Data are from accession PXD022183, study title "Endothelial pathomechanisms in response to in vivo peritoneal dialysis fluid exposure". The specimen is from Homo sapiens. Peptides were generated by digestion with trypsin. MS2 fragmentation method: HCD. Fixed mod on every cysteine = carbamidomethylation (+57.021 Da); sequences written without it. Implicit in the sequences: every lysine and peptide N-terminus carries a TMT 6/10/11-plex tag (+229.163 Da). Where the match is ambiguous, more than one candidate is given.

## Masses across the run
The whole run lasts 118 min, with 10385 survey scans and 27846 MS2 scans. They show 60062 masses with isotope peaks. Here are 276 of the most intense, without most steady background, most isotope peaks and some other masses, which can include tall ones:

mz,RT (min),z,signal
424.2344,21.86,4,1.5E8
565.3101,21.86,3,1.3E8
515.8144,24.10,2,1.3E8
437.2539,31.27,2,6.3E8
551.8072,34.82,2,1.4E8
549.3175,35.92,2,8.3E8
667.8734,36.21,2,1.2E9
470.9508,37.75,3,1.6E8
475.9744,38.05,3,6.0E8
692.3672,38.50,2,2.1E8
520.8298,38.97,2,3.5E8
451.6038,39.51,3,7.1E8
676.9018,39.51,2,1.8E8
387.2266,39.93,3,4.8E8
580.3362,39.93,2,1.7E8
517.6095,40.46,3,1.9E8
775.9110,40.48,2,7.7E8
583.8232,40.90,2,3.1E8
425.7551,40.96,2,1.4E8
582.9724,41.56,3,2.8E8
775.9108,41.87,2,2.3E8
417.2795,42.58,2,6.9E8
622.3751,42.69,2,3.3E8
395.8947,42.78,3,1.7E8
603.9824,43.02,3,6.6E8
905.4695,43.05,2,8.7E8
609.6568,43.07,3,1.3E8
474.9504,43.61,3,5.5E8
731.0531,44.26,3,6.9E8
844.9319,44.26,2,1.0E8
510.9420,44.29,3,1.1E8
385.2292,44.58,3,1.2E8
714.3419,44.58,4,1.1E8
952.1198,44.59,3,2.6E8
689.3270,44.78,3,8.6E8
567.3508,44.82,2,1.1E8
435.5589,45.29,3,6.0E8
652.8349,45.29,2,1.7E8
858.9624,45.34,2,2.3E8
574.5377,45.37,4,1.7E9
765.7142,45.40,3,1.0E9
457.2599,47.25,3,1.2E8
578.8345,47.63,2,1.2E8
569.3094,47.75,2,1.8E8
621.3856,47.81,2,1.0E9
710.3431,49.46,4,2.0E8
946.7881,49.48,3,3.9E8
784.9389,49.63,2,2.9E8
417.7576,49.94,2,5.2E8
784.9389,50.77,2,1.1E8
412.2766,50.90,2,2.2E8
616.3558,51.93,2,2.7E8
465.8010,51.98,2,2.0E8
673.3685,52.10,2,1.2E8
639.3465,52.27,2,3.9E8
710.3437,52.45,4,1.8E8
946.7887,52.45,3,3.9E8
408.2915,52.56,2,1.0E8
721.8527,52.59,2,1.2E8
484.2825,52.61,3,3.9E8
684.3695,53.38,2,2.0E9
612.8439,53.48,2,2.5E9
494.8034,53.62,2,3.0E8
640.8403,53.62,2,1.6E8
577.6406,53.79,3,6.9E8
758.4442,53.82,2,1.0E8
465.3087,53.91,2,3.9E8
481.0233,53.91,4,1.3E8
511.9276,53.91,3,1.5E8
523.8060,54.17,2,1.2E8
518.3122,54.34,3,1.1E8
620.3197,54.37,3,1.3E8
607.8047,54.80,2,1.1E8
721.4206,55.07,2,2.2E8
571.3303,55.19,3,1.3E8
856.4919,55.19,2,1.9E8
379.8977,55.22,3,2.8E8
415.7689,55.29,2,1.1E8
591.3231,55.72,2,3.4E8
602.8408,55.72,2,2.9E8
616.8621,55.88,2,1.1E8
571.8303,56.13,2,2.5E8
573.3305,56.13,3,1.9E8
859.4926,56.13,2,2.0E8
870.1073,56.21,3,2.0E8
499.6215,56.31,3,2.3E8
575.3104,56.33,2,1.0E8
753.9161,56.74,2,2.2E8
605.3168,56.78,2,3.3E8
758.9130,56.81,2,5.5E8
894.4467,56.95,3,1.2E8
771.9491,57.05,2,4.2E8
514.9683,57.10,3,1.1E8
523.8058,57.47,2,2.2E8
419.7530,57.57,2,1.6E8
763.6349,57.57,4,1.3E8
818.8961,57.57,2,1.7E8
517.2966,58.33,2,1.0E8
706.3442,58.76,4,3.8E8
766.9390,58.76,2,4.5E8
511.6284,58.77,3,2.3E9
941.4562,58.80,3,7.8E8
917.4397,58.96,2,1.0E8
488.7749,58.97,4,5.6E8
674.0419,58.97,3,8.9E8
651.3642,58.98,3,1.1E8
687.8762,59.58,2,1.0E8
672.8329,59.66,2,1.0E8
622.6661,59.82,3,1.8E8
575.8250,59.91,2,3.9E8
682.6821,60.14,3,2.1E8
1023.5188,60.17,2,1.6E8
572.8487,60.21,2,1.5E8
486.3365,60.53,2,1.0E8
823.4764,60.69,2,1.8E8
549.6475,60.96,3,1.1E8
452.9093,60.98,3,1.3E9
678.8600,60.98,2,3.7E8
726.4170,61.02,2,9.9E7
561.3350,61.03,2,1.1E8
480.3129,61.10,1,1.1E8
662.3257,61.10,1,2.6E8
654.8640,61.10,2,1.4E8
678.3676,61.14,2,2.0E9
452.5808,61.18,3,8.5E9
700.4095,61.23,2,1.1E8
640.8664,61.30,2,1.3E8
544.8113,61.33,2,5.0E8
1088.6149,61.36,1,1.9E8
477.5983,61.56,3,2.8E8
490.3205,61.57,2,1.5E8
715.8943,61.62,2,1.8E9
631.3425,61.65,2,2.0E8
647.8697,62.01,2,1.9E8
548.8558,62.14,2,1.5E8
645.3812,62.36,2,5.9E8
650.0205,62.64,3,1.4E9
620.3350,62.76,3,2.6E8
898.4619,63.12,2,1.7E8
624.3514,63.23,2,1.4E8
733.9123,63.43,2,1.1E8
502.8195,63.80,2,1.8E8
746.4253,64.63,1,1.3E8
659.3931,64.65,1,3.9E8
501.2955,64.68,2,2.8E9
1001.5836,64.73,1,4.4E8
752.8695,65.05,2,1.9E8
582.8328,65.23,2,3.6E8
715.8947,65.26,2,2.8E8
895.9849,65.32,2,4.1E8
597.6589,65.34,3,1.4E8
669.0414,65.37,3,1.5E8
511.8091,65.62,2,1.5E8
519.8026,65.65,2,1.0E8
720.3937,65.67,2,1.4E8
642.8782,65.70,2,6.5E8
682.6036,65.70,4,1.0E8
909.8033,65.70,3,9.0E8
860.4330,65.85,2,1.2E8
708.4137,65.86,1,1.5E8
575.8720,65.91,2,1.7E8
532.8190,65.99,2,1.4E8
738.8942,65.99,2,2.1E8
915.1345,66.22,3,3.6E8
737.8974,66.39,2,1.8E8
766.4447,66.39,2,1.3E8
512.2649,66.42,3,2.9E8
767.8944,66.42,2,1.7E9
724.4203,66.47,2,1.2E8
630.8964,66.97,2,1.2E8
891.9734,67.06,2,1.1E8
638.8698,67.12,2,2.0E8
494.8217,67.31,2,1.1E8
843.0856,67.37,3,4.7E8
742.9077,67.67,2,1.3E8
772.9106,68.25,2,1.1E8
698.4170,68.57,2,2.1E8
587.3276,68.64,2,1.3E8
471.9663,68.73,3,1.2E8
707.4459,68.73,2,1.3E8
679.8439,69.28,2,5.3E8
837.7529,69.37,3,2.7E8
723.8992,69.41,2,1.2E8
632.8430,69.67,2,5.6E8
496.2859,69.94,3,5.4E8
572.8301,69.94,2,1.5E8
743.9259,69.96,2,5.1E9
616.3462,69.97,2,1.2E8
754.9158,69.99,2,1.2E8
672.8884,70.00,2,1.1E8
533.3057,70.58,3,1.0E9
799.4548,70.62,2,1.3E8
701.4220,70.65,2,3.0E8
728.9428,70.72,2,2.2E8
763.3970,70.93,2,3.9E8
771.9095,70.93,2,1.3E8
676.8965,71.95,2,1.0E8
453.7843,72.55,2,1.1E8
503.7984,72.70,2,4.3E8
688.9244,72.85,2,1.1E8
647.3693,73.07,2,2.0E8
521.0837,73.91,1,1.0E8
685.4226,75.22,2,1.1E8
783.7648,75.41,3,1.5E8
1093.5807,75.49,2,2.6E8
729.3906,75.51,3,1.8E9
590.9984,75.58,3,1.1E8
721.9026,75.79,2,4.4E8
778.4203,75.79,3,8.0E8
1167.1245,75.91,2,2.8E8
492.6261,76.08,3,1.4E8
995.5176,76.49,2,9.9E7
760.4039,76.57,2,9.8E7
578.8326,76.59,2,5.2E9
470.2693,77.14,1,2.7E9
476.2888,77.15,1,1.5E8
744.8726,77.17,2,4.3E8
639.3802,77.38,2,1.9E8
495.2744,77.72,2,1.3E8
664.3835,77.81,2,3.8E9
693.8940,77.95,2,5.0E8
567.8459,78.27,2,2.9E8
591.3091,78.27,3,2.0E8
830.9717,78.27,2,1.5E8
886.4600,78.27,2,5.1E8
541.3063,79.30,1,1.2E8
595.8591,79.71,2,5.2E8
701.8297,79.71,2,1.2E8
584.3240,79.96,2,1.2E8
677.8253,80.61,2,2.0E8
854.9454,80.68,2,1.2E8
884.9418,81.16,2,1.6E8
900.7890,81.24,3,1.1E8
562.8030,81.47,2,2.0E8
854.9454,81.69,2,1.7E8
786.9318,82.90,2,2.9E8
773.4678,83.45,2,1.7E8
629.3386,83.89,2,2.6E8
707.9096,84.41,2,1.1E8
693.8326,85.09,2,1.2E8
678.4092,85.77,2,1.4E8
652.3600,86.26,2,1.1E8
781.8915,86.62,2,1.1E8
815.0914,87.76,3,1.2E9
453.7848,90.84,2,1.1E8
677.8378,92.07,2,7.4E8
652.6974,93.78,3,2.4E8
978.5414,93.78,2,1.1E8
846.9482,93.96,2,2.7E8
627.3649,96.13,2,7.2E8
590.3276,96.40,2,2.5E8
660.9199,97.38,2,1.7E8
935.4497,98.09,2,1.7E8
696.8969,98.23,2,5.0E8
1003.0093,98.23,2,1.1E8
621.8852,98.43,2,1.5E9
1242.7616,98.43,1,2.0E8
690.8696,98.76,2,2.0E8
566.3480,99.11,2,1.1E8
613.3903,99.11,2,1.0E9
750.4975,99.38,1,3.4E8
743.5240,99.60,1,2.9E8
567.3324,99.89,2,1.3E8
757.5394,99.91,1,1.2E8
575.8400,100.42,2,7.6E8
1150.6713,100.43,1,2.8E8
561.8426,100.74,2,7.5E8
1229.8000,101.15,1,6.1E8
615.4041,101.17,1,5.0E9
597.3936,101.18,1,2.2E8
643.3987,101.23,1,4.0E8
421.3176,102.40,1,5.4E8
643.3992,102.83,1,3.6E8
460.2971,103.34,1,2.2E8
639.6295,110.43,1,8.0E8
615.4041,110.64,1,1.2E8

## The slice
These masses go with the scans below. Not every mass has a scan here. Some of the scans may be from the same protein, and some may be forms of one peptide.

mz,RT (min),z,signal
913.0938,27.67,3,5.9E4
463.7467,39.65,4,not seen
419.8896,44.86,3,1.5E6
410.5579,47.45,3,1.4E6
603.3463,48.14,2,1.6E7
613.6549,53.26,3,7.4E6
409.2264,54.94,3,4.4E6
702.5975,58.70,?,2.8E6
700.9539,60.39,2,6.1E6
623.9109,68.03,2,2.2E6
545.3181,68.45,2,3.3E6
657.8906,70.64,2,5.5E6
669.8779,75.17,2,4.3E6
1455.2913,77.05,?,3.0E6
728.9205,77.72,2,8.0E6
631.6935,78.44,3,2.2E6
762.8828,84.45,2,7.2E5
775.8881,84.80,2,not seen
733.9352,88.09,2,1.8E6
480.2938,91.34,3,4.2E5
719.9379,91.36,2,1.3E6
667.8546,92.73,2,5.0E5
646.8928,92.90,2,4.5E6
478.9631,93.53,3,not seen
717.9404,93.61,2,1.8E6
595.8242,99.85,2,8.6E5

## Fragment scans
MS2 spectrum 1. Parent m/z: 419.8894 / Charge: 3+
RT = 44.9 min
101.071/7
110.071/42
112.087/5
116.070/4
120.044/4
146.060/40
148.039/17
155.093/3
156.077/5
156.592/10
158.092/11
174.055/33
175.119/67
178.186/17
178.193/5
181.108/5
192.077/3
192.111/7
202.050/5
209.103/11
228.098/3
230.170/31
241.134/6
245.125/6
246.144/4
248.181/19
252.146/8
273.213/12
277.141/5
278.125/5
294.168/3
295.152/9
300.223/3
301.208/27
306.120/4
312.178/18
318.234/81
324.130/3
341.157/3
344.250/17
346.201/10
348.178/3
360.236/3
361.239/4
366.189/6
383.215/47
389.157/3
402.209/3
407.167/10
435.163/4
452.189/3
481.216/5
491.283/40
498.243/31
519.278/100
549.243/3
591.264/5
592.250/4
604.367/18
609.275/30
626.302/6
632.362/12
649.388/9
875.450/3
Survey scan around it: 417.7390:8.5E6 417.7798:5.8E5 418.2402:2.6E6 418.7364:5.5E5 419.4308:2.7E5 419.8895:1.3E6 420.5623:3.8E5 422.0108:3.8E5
Labelled peaks: 101.071 immonium Q, 110.071 immonium H, 112.087 immonium R-NH3, 156.592 y2(2+), 158.092 y1-NH3, 175.119 y1, 181.108 int AH-CO, 192.111 y3(2+), 209.103 int AH, 230.170 intact tag, 273.213 a1, 294.168 y2-H2O, 295.152 y2-NH3, 301.208 b1, 312.178 y2, 324.130 int DAH, 366.189 y3-NH3, 383.215 y3, 452.189 int QDAH, 481.216 y4-NH3, 491.283 a2, 498.243 y4, 519.278 b2, 604.367 a3, 609.275 y5-NH3, 626.302 y5, 632.362 b3, 875.450 b5
Candidates, best first:
#1 AW[+31.9898]LQDAHR, probability 90%

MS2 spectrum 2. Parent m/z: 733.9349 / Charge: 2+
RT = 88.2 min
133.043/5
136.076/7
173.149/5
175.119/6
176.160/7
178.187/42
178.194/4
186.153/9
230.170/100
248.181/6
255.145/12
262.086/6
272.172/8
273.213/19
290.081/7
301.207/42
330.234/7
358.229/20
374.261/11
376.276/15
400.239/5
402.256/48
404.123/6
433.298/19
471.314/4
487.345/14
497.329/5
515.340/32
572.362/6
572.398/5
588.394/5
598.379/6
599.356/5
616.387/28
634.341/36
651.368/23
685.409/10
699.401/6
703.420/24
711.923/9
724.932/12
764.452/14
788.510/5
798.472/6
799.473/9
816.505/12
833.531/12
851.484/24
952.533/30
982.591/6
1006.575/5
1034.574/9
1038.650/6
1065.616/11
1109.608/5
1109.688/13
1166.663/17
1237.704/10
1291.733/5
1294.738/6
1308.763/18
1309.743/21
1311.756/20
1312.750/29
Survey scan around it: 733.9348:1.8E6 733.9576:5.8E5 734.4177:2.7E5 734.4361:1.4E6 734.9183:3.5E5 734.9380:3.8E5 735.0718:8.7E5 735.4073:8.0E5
Labelled peaks: 230.170 intact tag, 273.213 a1, 301.207 b1, 374.261 a2, 376.276 y1, 402.256 b2, 433.298 y2, 487.345 a3, 497.329 b3-H2O, 515.340 b3, 588.394 a4, 598.379 b4-H2O, 616.387 b4, 634.341 y3-NH3, 651.368 y3, 685.409 b5-H2O, 703.420 b5, 724.932 precursor-H2O(2+), 764.452 y4, 788.510 a6, 816.505 b6, 851.484 y5, 952.533 y6, 1006.575 a7, 1034.574 b7, 1065.616 y7, 1166.663 y8
Candidates, best first:
#1 ATITSLW[+31.9898]GK, probability 90%

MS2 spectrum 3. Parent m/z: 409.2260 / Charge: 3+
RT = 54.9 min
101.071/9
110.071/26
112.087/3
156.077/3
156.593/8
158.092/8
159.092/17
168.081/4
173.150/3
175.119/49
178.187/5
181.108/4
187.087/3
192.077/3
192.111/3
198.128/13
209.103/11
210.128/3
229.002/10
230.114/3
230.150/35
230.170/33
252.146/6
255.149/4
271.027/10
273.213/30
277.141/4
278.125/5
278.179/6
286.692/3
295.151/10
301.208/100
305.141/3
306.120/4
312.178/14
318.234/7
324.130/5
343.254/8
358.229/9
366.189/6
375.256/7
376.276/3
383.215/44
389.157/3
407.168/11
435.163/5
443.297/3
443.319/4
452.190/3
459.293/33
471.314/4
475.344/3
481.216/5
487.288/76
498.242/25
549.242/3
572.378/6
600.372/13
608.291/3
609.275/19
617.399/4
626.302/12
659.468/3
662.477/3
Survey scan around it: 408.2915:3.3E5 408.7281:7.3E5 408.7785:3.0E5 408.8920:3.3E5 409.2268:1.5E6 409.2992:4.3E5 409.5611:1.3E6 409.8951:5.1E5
Compared with scan 1, this peptide measures about 31.99 Da lighter. Shared peaks include scan 1's b1, y1, y2, y2(2+), y3, y3(2+), y4 and y5. Moved by the same mass: scan 1's b2 to 487.288, b3 to 600.372.
Labelled peaks: 101.071 immonium Q, 110.071 immonium H, 112.087 immonium R-NH3, 156.593 y2(2+), 158.092 y1-NH3, 159.092 immonium W, 175.119 y1, 181.108 int AH-CO, 192.111 y3(2+), 209.103 int AH, 230.170 intact tag, 273.213 a1, 295.151 y2-NH3, 301.208 b1, 305.141 y5-NH3(2+), 312.178 y2, 324.130 int DAH, 366.189 y3-NH3, 383.215 y3, 452.190 int QDAH, 459.293 a2, 481.216 y4-NH3, 487.288 b2, 498.242 y4, 572.378 a3, 600.372 b3, 608.291 y5-H2O, 609.275 y5-NH3, 626.302 y5
Candidates, best first:
#1 AWLQDAHR, probability 99%

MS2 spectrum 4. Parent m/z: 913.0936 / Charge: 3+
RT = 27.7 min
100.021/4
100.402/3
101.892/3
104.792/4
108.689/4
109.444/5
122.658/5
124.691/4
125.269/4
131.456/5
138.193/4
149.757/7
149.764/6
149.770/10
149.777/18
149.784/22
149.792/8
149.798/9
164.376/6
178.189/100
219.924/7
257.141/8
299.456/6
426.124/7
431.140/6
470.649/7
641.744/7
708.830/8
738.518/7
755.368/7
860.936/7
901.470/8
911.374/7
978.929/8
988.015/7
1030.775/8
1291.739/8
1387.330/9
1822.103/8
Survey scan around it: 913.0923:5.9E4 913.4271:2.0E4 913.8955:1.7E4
Labelled peaks: nothing assigned
Candidates, best first: no reliable match

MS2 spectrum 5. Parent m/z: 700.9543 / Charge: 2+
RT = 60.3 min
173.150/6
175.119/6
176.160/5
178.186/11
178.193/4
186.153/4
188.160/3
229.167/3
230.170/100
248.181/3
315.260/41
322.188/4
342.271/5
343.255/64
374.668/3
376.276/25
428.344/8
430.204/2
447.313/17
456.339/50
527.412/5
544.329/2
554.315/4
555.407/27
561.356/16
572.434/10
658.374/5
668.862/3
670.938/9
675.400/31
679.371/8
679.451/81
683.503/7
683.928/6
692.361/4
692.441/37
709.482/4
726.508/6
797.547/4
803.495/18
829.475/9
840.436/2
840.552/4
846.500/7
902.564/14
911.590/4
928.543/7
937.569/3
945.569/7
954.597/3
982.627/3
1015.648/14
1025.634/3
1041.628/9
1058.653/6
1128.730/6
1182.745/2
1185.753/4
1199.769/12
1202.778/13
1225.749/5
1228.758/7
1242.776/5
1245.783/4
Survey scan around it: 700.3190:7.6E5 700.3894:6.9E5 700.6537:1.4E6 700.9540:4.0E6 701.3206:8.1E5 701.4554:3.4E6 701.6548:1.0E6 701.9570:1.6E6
Labelled peaks: 230.170 intact tag, 315.260 a1, 343.255 b1, 376.276 y1, 428.344 a2, 447.313 y2, 456.339 b2, 527.412 a3, 555.407 b3, 692.441 precursor-NH3(2+), 829.475 y5-NH3, 846.500 y5, 928.543 y6-NH3, 937.569 b6-NH3, 945.569 y6, 954.597 b6, 1025.634 b7, 1041.628 y7-NH3, 1058.653 y7
Candidates, best first:
#1 ILVDRQAK, probability 95%

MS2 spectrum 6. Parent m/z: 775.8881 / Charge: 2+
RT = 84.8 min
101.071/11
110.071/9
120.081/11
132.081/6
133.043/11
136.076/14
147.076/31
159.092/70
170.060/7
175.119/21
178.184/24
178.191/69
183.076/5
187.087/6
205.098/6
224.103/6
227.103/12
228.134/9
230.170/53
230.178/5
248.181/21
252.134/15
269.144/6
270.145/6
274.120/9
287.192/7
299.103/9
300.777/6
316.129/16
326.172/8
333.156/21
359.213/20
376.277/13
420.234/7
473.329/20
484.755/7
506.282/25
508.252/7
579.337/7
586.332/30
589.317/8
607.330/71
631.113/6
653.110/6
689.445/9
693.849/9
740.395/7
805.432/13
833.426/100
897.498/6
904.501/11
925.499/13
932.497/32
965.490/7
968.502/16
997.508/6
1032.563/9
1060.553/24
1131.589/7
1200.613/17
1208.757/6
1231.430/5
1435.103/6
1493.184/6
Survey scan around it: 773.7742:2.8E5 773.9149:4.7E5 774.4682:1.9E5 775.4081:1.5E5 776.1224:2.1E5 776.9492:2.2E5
Labelled peaks: 101.071 immonium Q, 120.081 immonium F, 147.076 y1, 159.092 immonium W, 227.103 int PE, 228.134 int VQ, 230.170 intact tag, 274.120 int SW, 316.129 y2-NH3, 326.172 int PEV, 333.156 y2, 359.213 b1, 506.282 b2, 579.337 a3, 589.317 b3-H2O, 607.330 b3, 805.432 a5, 833.426 b5, 904.501 a6, 932.497 b6, 1032.563 a7, 1060.553 b7, 1131.589 b8, 1200.613 b9-H2O
Candidates, best first:
#1 EFTPEVQASWQ, probability 99%

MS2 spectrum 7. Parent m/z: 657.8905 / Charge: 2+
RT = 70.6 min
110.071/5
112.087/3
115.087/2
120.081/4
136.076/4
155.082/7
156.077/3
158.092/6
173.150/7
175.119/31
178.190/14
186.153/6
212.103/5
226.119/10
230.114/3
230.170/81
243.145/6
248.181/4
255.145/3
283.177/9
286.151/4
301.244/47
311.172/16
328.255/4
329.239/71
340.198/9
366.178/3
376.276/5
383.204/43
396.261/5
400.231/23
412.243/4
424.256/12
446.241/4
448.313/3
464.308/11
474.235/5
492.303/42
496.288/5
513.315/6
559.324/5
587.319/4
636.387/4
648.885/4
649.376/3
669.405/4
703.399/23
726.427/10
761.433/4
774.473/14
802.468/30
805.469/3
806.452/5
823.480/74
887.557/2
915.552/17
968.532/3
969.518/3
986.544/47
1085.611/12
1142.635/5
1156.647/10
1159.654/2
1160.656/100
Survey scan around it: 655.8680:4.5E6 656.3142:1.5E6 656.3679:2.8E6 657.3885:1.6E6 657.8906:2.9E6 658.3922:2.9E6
Labelled peaks: 112.087 immonium R-NH3, 136.076 immonium Y, 155.082 int PG, 158.092 y1-NH3, 175.119 y1, 212.103 int PGG, 226.119 int PGA, 230.170 intact tag, 286.151 y3-NH3, 301.244 a1, 311.172 int PGGV, 329.239 b1, 383.204 y4-NH3, 400.231 y4, 412.243 y9(2+), 424.256 int PGGVL, 464.308 a2, 492.303 b2, 496.288 y5-NH3, 513.315 y5, 648.885 precursor-H2O(2+), 649.376 precursor-NH3(2+), 669.405 y7, 703.399 b5, 726.427 y8, 774.473 a6, 802.468 b6, 806.452 y9-NH3, 823.480 y9, 887.557 a7, 915.552 b7, 969.518 y10-NH3, 986.544 y10
Candidates, best first:
#1 VYPGGVLPGAR, probability 99%

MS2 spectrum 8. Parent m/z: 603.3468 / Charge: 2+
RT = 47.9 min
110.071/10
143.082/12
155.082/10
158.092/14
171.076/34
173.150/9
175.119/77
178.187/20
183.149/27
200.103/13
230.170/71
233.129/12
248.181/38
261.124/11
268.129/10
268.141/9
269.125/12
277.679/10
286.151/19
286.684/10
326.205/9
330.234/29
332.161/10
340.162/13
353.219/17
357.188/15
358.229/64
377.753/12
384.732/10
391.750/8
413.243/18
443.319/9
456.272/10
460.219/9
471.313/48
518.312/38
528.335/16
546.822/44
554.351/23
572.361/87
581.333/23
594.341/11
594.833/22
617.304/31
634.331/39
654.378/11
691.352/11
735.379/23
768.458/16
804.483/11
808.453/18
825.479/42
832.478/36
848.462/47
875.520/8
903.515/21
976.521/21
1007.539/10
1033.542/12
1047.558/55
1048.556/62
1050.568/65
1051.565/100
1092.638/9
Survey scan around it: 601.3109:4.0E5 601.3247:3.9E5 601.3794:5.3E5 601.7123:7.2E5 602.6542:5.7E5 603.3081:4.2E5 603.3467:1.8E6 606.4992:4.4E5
Labelled peaks: 158.092 y1-NH3, 175.119 y1, 230.170 intact tag, 286.151 y2-NH3, 330.234 a1, 332.161 int PYA, 357.188 y3-NH3, 358.229 b1, 443.319 a2, 460.219 int PYAQ, 471.313 b2, 554.351 b3-H2O, 572.361 b3, 594.341 precursor-H2O(2+), 594.833 precursor-NH3(2+), 617.304 y5-NH3, 634.331 y5, 735.379 y6, 804.483 a5, 832.478 b5, 848.462 y7, 875.520 a6, 903.515 b6
Candidates, best first:
#1 QLTPYAQR, probability 99%

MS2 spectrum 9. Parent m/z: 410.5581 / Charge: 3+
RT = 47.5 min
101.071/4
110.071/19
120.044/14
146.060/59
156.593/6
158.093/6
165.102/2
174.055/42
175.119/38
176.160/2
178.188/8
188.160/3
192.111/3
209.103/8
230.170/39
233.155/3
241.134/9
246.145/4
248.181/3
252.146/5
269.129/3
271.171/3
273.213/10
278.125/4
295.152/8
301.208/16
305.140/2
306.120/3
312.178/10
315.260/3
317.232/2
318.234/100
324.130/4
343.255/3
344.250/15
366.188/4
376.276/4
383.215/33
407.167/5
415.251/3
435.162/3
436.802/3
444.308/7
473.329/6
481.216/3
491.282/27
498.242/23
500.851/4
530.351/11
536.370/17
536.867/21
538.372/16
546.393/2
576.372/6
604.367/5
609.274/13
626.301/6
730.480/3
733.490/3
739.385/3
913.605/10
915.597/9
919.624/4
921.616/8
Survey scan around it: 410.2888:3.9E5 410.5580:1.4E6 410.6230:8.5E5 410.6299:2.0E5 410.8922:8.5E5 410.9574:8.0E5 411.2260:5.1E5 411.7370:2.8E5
Compared with scan 3, the neutral mass is about 4.00 Da heavier. The peaks in common include that scan's b1, y1, y2, y2(2+), y3, y3(2+), y4 and y5. Shifted by that mass: scan 3's b2 to 491.282, b3 to 604.367.
Labelled peaks: 101.071 immonium Q, 110.071 immonium H, 156.593 y2(2+), 158.093 y1-NH3, 175.119 y1, 192.111 y3(2+), 230.170 intact tag, 273.213 a1, 295.152 y2-NH3, 301.208 b1, 305.140 y5-NH3(2+), 312.178 y2, 324.130 int DAH, 366.188 y3-NH3, 383.215 y3, 481.216 y4-NH3, 491.282 b2, 498.242 y4, 576.372 a3, 604.367 b3, 609.274 y5-NH3, 626.301 y5, 739.385 y6
Candidates, best first:
#1 AW[+3.9949]LQDAHR, probability 90%

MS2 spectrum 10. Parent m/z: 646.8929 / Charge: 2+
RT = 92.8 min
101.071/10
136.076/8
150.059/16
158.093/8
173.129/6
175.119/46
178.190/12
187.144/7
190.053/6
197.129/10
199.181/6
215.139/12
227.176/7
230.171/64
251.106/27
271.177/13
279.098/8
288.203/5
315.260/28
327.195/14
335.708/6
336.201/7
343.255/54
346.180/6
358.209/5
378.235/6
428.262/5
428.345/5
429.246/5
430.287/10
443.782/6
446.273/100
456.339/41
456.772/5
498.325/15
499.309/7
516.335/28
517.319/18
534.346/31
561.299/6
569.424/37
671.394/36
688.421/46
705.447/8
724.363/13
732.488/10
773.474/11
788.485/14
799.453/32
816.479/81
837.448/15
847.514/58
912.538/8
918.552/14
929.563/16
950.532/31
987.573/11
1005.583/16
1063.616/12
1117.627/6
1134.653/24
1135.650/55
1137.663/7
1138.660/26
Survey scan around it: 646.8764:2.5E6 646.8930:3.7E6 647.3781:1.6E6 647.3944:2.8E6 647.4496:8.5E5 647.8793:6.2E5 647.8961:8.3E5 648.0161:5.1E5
Labelled peaks: 136.076 immonium Y, 158.093 y1-NH3, 175.119 y1, 230.171 intact tag, 271.177 y2-NH3, 288.203 y2, 315.260 a1, 343.255 b1, 358.209 y3-NH3, 428.345 a2, 456.339 b2, 837.448 y7, 918.552 b6, 950.532 y8, 987.573 b7-H2O, 1005.583 b7
Candidates, best first:
#1 ILGLEYSLR, probability 55%
#2 ILLGEYSLR, probability 40%
These differ by one swap of neighbours.

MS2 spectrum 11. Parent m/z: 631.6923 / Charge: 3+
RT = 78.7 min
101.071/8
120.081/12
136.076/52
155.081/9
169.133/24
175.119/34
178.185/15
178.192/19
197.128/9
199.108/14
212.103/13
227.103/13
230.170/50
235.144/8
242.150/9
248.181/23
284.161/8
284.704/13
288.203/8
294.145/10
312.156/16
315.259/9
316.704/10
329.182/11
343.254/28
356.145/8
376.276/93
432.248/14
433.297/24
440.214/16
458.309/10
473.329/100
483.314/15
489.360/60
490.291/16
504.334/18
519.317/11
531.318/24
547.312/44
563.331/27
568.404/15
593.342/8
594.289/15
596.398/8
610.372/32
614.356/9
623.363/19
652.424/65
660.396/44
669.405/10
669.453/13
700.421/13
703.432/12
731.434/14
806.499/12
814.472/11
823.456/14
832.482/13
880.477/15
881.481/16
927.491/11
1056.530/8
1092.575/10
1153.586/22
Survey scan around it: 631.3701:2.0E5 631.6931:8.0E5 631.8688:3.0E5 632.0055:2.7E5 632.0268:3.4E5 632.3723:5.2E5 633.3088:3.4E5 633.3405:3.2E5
Labelled peaks: 136.076 immonium Y, 212.103 int GPG, 230.170 intact tag, 315.259 a1, 316.704 y5(2+), 343.254 b1, 376.276 y1, 433.297 y2, 504.334 y3, 660.396 b4, 703.432 y6, 823.456 b5, 880.477 b6, 881.481 b6 isotope
Candidates, best first:
#1 LPYGYGPGGVAGAAGK, probability 99%

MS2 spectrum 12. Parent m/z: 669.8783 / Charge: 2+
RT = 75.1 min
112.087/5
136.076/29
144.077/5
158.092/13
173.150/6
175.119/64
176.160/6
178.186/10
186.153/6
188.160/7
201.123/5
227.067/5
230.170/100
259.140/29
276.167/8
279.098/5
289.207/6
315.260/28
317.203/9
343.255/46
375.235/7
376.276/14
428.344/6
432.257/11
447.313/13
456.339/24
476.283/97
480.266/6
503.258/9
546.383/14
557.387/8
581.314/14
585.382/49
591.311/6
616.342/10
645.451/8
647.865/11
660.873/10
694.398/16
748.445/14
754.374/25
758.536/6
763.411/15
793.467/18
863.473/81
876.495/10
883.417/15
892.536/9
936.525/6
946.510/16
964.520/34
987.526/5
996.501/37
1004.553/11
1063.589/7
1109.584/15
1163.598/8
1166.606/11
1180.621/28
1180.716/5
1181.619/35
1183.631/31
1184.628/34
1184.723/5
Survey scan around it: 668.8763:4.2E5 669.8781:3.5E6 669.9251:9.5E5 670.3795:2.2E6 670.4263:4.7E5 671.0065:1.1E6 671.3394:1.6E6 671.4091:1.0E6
Labelled peaks: 112.087 immonium R-NH3, 136.076 immonium Y, 158.092 y1-NH3, 175.119 y1, 201.123 int TV, 230.170 intact tag, 259.140 y2-NH3, 276.167 y2, 279.098 int YD, 315.260 a1, 343.255 b1, 375.235 y3, 428.344 a2, 456.339 b2, 476.283 y4, 557.387 a3, 585.382 b3, 591.311 y5, 660.873 precursor-H2O(2+), 748.445 b4, 754.374 y6, 863.473 b5, 883.417 y7, 936.525 a6, 946.510 b6-H2O, 964.520 b6, 996.501 y8, 1063.589 b7
Candidates, best first:
#1 LLEYDTVTR, probability 99%

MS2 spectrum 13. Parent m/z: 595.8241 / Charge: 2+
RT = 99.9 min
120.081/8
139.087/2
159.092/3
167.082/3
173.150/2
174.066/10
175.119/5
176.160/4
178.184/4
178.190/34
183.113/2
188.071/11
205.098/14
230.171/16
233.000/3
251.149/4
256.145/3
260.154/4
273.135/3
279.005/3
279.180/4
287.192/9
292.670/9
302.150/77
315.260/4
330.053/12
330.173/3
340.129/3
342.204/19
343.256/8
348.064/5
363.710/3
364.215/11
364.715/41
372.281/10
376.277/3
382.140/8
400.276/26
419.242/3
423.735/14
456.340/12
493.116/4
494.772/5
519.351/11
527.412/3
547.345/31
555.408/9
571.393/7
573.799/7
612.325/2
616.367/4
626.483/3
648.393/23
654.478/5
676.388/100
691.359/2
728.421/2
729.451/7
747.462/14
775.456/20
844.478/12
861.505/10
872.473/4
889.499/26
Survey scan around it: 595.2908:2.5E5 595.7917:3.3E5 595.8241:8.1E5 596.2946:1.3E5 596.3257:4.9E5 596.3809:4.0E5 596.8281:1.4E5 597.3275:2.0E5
Labelled peaks: 120.081 immonium F, 159.092 immonium W, 205.098 y1, 230.171 intact tag, 287.192 b1, 302.150 y2, 372.281 a2, 400.276 b2, 519.351 a3, 547.345 b3, 648.393 a4, 676.388 b4, 747.462 a5, 775.456 b5, 861.505 a6, 872.473 b6-NH3, 889.499 b6
Candidates, best first:
#1 GLFEVNPW, probability 99%

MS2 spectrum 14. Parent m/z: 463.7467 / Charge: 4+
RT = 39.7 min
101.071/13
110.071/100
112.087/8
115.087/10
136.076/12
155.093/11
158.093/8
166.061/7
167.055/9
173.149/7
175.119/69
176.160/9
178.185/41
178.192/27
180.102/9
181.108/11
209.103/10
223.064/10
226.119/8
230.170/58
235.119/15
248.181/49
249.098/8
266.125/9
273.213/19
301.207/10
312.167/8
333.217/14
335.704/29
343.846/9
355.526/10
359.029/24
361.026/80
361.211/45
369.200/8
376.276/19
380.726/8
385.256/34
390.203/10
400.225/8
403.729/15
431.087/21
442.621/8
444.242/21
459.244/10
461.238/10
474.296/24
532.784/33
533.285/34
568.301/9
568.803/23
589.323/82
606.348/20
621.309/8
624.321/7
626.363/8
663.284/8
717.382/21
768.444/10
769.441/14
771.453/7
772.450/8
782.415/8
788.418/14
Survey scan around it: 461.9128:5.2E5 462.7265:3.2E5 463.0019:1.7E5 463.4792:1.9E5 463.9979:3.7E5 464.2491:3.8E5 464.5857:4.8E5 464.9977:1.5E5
Labelled peaks: 101.071 immonium Q, 110.071 immonium H, 112.087 immonium R-NH3, 158.093 y1-NH3, 175.119 y1, 181.108 int AH-CO, 209.103 int AH, 230.170 intact tag, 266.125 int HQ, 333.217 a1, 335.704 y5(2+), 355.526 y8(3+), 361.211 b1, 385.256 y3, 400.225 y6(2+), 459.244 precursor-H2O(4+), 474.296 b2, 532.784 y8(2+), 533.285 y8(2+) isotope, 568.301 y9(2+), 589.323 b3, 717.382 b4, 782.415 y6-NH3, 788.418 b5
Candidates, best first:
#1 MIDQAHQEERPIR, probability 99%

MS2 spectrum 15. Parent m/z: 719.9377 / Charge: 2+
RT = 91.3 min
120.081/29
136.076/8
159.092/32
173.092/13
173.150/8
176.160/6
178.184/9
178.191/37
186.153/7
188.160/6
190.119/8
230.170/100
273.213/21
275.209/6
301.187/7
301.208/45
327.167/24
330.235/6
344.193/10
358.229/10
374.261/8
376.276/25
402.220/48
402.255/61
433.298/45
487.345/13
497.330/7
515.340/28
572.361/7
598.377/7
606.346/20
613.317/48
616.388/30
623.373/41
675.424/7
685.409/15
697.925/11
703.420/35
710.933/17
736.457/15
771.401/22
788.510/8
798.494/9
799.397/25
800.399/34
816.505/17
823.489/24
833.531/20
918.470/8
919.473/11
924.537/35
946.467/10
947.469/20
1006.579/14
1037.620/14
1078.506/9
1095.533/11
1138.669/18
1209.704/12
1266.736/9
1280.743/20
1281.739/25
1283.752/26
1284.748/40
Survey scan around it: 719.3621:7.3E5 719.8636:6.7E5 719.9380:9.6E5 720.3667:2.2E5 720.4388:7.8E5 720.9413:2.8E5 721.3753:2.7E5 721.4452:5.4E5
Compared with scan 2, this peptide measures about 27.99 Da lighter. The peaks in common include scan 2's b1, b2, b3, b4, b5, b6, y1 and y2. Moved by the same mass: scan 2's b7 to 1006.579, y3 to 623.373, y4 to 736.457, y5 to 823.489, y6 to 924.537.
Labelled peaks: 159.092 immonium W, 230.170 intact tag, 273.213 a1, 301.208 b1, 374.261 a2, 376.276 y1, 402.255 b2, 433.298 y2, 487.345 a3, 497.330 b3-H2O, 515.340 b3, 598.377 b4-H2O, 606.346 y3-NH3, 616.388 b4, 623.373 y3, 675.424 a5, 685.409 b5-H2O, 703.420 b5, 710.933 precursor-H2O(2+), 736.457 y4, 788.510 a6, 798.494 b6-H2O, 816.505 b6, 823.489 y5, 924.537 y6, 1006.579 b7, 1037.620 y7, 1138.669 y8
Candidates, best first:
#1 ATITSLW[+3.9949]GK, probability 90%

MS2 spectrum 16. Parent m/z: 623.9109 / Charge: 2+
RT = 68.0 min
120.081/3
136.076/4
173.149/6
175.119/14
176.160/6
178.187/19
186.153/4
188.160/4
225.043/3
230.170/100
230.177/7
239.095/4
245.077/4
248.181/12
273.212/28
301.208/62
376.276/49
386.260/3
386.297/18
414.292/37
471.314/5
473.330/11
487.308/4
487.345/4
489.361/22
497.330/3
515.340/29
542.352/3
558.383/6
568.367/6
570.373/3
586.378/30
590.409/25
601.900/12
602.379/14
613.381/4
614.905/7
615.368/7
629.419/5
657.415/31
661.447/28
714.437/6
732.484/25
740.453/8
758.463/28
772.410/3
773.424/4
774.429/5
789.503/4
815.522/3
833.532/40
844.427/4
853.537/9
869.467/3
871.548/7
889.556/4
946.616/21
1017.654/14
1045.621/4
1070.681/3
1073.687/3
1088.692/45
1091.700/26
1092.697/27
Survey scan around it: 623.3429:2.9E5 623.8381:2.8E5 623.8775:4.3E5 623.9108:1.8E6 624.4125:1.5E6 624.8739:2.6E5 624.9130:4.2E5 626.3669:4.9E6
Labelled peaks: 230.170 intact tag, 273.212 a1, 301.208 b1, 376.276 y1, 386.297 a2, 414.292 b2, 487.345 a3, 489.361 y2, 497.330 b3-H2O, 515.340 b3, 558.383 a4, 568.367 b4-H2O, 586.378 b4, 590.409 y3, 614.905 precursor-H2O(2+), 629.419 a5, 657.415 b5, 661.447 y4, 732.484 y5, 740.453 b6-H2O, 758.463 b6, 815.522 y6-H2O, 833.532 y6, 853.537 b7-H2O, 871.548 b7, 946.616 y7
Candidates, best first:
#1 AITAATLK, probability 99%

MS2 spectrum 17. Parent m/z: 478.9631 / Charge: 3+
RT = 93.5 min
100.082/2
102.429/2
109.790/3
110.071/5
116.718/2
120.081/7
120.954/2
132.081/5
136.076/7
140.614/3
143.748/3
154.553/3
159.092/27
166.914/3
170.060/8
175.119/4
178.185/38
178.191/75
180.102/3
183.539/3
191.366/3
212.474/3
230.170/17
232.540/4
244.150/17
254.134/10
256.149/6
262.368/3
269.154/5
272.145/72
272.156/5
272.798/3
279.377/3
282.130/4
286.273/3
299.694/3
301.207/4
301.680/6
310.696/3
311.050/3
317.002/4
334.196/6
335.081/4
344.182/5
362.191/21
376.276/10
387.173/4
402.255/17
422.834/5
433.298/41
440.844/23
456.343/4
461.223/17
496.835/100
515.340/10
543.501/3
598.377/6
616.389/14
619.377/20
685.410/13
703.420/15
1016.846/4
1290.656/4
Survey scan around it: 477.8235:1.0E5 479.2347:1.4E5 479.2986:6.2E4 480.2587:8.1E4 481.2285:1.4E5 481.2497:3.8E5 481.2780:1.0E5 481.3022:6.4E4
Compared with scan 15, this peptide measures about 3.99 Da lighter. Recurring here: that scan's b1, b2, b3, b4, b5, y1 and y2. Shifted by that mass: that scan's y3 to 619.377.
Labelled peaks: 159.092 immonium W, 230.170 intact tag, 301.207 b1, 301.680 y3-NH3(2+), 376.276 y1, 402.255 b2, 433.298 y2, 515.340 b3, 598.377 b4-H2O, 616.389 b4, 619.377 y3, 685.410 b5-H2O, 703.420 b5
Candidates, best first:
#1 ATITSLWGK, probability 99%

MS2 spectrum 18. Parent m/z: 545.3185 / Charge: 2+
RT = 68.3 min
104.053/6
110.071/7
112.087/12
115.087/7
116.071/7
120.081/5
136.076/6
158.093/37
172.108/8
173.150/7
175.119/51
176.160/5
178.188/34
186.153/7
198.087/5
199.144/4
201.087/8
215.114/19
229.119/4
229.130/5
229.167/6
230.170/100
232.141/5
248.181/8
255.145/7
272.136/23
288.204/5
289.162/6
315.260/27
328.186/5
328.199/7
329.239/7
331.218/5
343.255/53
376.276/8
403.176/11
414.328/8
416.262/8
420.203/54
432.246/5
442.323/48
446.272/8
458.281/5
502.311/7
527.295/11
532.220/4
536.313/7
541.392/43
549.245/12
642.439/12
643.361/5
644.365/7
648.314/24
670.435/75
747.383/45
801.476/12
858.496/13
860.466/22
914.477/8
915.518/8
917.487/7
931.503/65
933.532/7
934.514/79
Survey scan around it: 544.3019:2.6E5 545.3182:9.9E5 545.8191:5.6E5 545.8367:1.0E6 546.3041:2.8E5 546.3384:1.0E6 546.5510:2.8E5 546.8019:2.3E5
Labelled peaks: 104.053 immonium M, 112.087 immonium R-NH3, 158.093 y1-NH3, 175.119 y1, 199.144 int VV, 215.114 y2-NH3, 229.119 int VE, 230.170 intact tag, 232.141 y2, 272.136 y3-NH3, 289.162 y3, 315.260 a1, 328.186 int VVE, 343.255 b1, 403.176 y4-NH3, 414.328 a2, 420.203 y4, 442.323 b2, 532.220 y5-NH3, 536.313 precursor-H2O(2+), 541.392 b3, 549.245 y5, 642.439 a4, 648.314 y6, 670.435 b4, 747.383 y7, 801.476 b5, 858.496 b6, 915.518 b7
Candidates, best first:
#1 LVVEMGGR, probability 99%

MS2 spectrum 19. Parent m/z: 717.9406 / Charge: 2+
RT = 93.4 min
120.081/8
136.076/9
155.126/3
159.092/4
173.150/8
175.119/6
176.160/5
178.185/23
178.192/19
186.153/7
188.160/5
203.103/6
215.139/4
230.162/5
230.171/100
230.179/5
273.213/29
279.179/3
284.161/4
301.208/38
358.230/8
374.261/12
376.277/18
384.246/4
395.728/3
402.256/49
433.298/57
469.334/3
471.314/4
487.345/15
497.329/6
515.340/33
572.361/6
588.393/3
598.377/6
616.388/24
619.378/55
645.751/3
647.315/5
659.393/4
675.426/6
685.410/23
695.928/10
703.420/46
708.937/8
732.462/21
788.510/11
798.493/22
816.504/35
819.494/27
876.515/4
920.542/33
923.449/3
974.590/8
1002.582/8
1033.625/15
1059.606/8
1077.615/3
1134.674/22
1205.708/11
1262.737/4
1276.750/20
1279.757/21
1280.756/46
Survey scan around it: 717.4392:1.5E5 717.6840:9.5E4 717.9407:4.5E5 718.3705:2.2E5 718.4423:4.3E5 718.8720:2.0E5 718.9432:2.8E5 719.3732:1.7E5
Same neutral mass as scan 17, at another charge and at about the same time. Recurring here: scan 17's b1, b2, b3, b4, b5, y1, y2 and y3.
Labelled peaks: 159.092 immonium W, 215.139 int TI, 230.171 intact tag, 273.213 a1, 301.208 b1, 374.261 a2, 376.277 y1, 384.246 b2-H2O, 402.256 b2, 433.298 y2, 487.345 a3, 497.329 b3-H2O, 515.340 b3, 588.393 a4, 598.377 b4-H2O, 616.388 b4, 619.378 y3, 675.426 a5, 685.410 b5-H2O, 703.420 b5, 708.937 precursor-H2O(2+), 732.462 y4, 788.510 a6, 798.493 b6-H2O, 816.504 b6, 819.494 y5, 920.542 y6, 974.590 a7, 1002.582 b7, 1033.625 y7, 1059.606 b8, 1134.674 y8
Candidates, best first:
#1 ATITSLWGK, probability 99%

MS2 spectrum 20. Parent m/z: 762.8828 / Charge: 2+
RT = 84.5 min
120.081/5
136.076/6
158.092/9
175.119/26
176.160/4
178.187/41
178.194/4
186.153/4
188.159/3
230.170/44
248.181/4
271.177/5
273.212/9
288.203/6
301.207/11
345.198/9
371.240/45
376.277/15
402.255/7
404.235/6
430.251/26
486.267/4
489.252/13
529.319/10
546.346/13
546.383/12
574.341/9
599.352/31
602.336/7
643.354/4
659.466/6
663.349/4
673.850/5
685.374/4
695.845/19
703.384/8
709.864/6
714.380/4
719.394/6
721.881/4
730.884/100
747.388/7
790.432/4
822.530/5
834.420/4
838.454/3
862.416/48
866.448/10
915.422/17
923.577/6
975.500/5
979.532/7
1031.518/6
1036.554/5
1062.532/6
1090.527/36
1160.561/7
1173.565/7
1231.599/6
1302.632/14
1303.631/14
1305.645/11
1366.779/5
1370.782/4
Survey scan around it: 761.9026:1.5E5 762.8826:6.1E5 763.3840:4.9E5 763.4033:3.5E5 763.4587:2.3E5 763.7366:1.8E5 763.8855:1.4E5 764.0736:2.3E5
Labelled peaks: 158.092 y1-NH3, 175.119 y1, 230.170 intact tag, 271.177 y2-NH3, 273.212 a1, 288.203 y2, 301.207 b1, 371.240 y3-CH4SO, 402.255 a2, 430.251 b2, 486.267 y4-CH4SO, 529.319 b3, 599.352 y5-CH4SO, 663.349 y5, 714.380 y6-CH4SO, 719.394 a4, 730.884 precursor-CH4SO(2+), 747.388 b4, 834.420 a5, 862.416 b5, 975.500 b6, 1031.518 y8-CH4SO, 1062.532 a7, 1090.527 b7, 1160.561 y9-CH4SO, 1173.565 b8-CH4SO
Candidates, best first:
#1 AEVW[+31.9898]DLDM[+15.9949]LR, probability 90%

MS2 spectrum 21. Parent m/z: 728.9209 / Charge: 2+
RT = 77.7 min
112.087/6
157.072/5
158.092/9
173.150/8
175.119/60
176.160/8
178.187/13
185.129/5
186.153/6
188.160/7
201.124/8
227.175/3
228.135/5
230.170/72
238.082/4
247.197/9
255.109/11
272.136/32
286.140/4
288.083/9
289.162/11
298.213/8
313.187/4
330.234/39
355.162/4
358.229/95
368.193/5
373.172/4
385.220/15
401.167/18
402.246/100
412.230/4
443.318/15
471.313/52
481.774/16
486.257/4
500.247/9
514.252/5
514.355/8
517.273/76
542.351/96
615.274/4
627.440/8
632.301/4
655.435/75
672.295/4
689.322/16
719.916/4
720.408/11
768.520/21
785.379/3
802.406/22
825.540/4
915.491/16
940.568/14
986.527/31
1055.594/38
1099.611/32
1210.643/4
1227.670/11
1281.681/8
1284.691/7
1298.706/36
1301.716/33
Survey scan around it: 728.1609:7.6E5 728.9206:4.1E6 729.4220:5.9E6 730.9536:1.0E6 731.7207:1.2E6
Labelled peaks: 112.087 immonium R-NH3, 158.092 y1-NH3, 175.119 y1, 185.129 int LA, 227.175 int II, 228.135 int IN, 230.170 intact tag, 272.136 y2-NH3, 286.140 int IGD, 288.083 int GDD, 289.162 y2, 298.213 int LAI, 330.234 a1, 358.229 b1, 385.220 y3-NH3, 401.167 int IGDD, 402.246 y3, 443.318 a2, 471.313 b2, 500.247 y4-NH3, 514.355 a3, 517.273 y4, 542.351 b3, 615.274 y5-NH3, 627.440 a4, 632.301 y5, 655.435 b4, 672.295 y6-NH3, 689.322 y6, 719.916 precursor-H2O(2+), 720.408 precursor-NH3(2+), 768.520 b5, 785.379 y7-NH3, 802.406 y7, 825.540 b6, 915.491 y8, 940.568 b7, 986.527 y9, 1055.594 b8, 1099.611 y10
Candidates, best first:
#1 QLAIIGDDINR, probability 99%

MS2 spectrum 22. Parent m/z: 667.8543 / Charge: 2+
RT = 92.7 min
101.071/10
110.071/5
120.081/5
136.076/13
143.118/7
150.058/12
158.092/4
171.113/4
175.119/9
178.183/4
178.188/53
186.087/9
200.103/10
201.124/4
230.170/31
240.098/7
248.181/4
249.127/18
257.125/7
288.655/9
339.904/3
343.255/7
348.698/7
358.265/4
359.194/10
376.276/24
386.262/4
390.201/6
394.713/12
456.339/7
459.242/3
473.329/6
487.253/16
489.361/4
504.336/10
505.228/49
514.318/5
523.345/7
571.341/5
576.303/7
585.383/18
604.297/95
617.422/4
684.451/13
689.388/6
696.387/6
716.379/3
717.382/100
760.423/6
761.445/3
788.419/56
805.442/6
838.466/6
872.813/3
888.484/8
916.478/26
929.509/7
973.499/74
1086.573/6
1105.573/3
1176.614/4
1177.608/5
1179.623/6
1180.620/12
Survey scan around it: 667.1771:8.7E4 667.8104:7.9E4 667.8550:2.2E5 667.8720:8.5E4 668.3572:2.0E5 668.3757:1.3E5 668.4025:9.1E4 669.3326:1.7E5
Labelled peaks: 101.071 immonium Q, 143.118 int GI-CO, 150.058 y1, 158.092 int QG-CO, 171.113 int GI, 186.087 int QG, 200.103 int AQ, 230.170 intact tag, 249.127 y2, 257.125 int AQG, 390.201 b1, 505.228 b2, 576.303 a3, 604.297 b3, 689.388 a4, 717.382 b4, 760.423 a5, 788.419 b5, 888.484 a6, 916.478 b6, 973.499 b7, 1086.573 b8
Candidates, best first:
#1 CDVIAQGIVM, probability 99%

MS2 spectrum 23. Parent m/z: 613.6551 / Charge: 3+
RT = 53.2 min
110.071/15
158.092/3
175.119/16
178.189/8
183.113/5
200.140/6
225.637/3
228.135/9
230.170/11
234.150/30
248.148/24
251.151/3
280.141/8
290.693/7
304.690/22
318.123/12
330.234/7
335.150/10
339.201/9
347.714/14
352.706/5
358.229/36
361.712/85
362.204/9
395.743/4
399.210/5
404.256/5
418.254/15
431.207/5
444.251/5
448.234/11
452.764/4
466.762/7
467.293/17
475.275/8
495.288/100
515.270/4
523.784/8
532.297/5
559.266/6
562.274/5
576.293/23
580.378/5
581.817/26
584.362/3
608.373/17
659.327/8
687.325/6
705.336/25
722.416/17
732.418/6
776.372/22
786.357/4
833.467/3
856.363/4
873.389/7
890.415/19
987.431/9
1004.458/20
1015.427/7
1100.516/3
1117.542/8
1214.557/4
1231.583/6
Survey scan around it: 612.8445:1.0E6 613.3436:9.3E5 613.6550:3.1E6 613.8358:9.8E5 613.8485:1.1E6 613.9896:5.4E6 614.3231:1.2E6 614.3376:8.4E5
Labelled peaks: 110.071 immonium H, 158.092 y1-NH3, 175.119 y1, 200.140 int LN-CO, 228.135 int LN, 230.170 intact tag, 248.148 b2(2+), 251.151 int HL, 304.690 b3(2+), 318.123 y2-NH3, 330.234 a1, 335.150 y2, 352.706 b4-H2O(2+), 358.229 b1, 361.712 b4(2+), 418.254 b5(2+), 431.207 y3-NH3, 448.234 y3, 466.762 b6-NH3(2+), 467.293 a2, 475.275 b6(2+), 495.288 b2, 523.784 b7-NH3(2+), 532.297 b7(2+), 576.293 y4, 580.378 a3, 608.373 b3, 687.325 y5-H2O, 705.336 y5, 722.416 b4, 776.372 y6, 873.389 y7-NH3, 890.415 y7, 987.431 y8-NH3, 1004.458 y8, 1100.516 y9-NH3, 1117.542 y9, 1214.557 y10-NH3, 1231.583 y10
Candidates, best first:
#1 QHLNLNNAEQLCR, probability 99%

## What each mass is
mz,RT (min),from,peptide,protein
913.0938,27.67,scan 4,no label,-
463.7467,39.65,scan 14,MIDQAHQEERPIR,EIF3K
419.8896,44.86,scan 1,AW[+31.9898]LQDAHR,SPTB
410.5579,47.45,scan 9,AW[+3.9949]LQDAHR,SPTB
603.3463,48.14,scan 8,QLTPYAQR,APOA4
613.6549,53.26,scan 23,QHLNLNNAEQLCR,ABHD16A
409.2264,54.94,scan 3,AWLQDAHR,SPTB
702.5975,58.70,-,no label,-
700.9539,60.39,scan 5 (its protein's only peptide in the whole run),ILVDRQAK,LARP7 (rests on one peptide)
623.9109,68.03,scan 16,AITAATLK,SPTB
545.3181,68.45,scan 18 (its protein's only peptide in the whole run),LVVEMGGR,MRPL16 (rests on one peptide)
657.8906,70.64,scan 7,VYPGGVLPGAR,ELN
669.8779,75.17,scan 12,LLEYDTVTR,APMAP
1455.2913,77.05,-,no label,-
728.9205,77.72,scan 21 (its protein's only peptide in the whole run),QLAIIGDDINR,BAK1 (rests on one peptide)
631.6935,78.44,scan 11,LPYGYGPGGVAGAAGK,ELN
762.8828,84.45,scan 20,AEVW[+31.9898]DLDM[+15.9949]LR,EDC4
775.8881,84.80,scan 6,EFTPEVQASWQ,HBG2 (or a close relative)
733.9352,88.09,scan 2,ATITSLW[+31.9898]GK,HBG2 (or a close relative)
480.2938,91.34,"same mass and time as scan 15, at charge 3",ATITSLW[+3.9949]GK,HBG2 (or a close relative)
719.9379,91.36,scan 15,ATITSLW[+3.9949]GK,HBG2 (or a close relative)
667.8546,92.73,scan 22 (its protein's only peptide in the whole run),CDVIAQGIVM,SUCLA2 (rests on one peptide)
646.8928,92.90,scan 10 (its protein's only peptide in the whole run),ILGLEYSLR (uncertain),"HELZ2, if the peptide is right (rests on one peptide)"
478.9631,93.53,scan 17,ATITSLWGK,HBG2 (or a close relative)
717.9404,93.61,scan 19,ATITSLWGK,HBG2 (or a close relative)
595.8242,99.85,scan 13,GLFEVNPW,APMAP

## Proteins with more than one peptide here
- Scans 1, 3, 9 and 16: 2 peptides of Spectrin beta chain, erythrocytic (SPTB, P11277). These scans cover residues 586-593 and 757-764 of its 2137 residues.
- Scans 2, 6, 15, 17 and 19: 2 peptides of Hemoglobin subunit gamma-2 (HBG2, P69892). These scans cover residues 10-18 and 122-132 of its 147 residues. Each could also come from a close relative.
- Scans 7 and 11: 2 peptides of Elastin (ELN, P15502). These scans cover residues 149-159 and 226-241 of its 786 residues.
- Scans 12 and 13: 2 peptides of Adipocyte plasma membrane-associated protein (APMAP, Q9HDC9). These scans cover residues 171-178 and 239-247 of its 416 residues.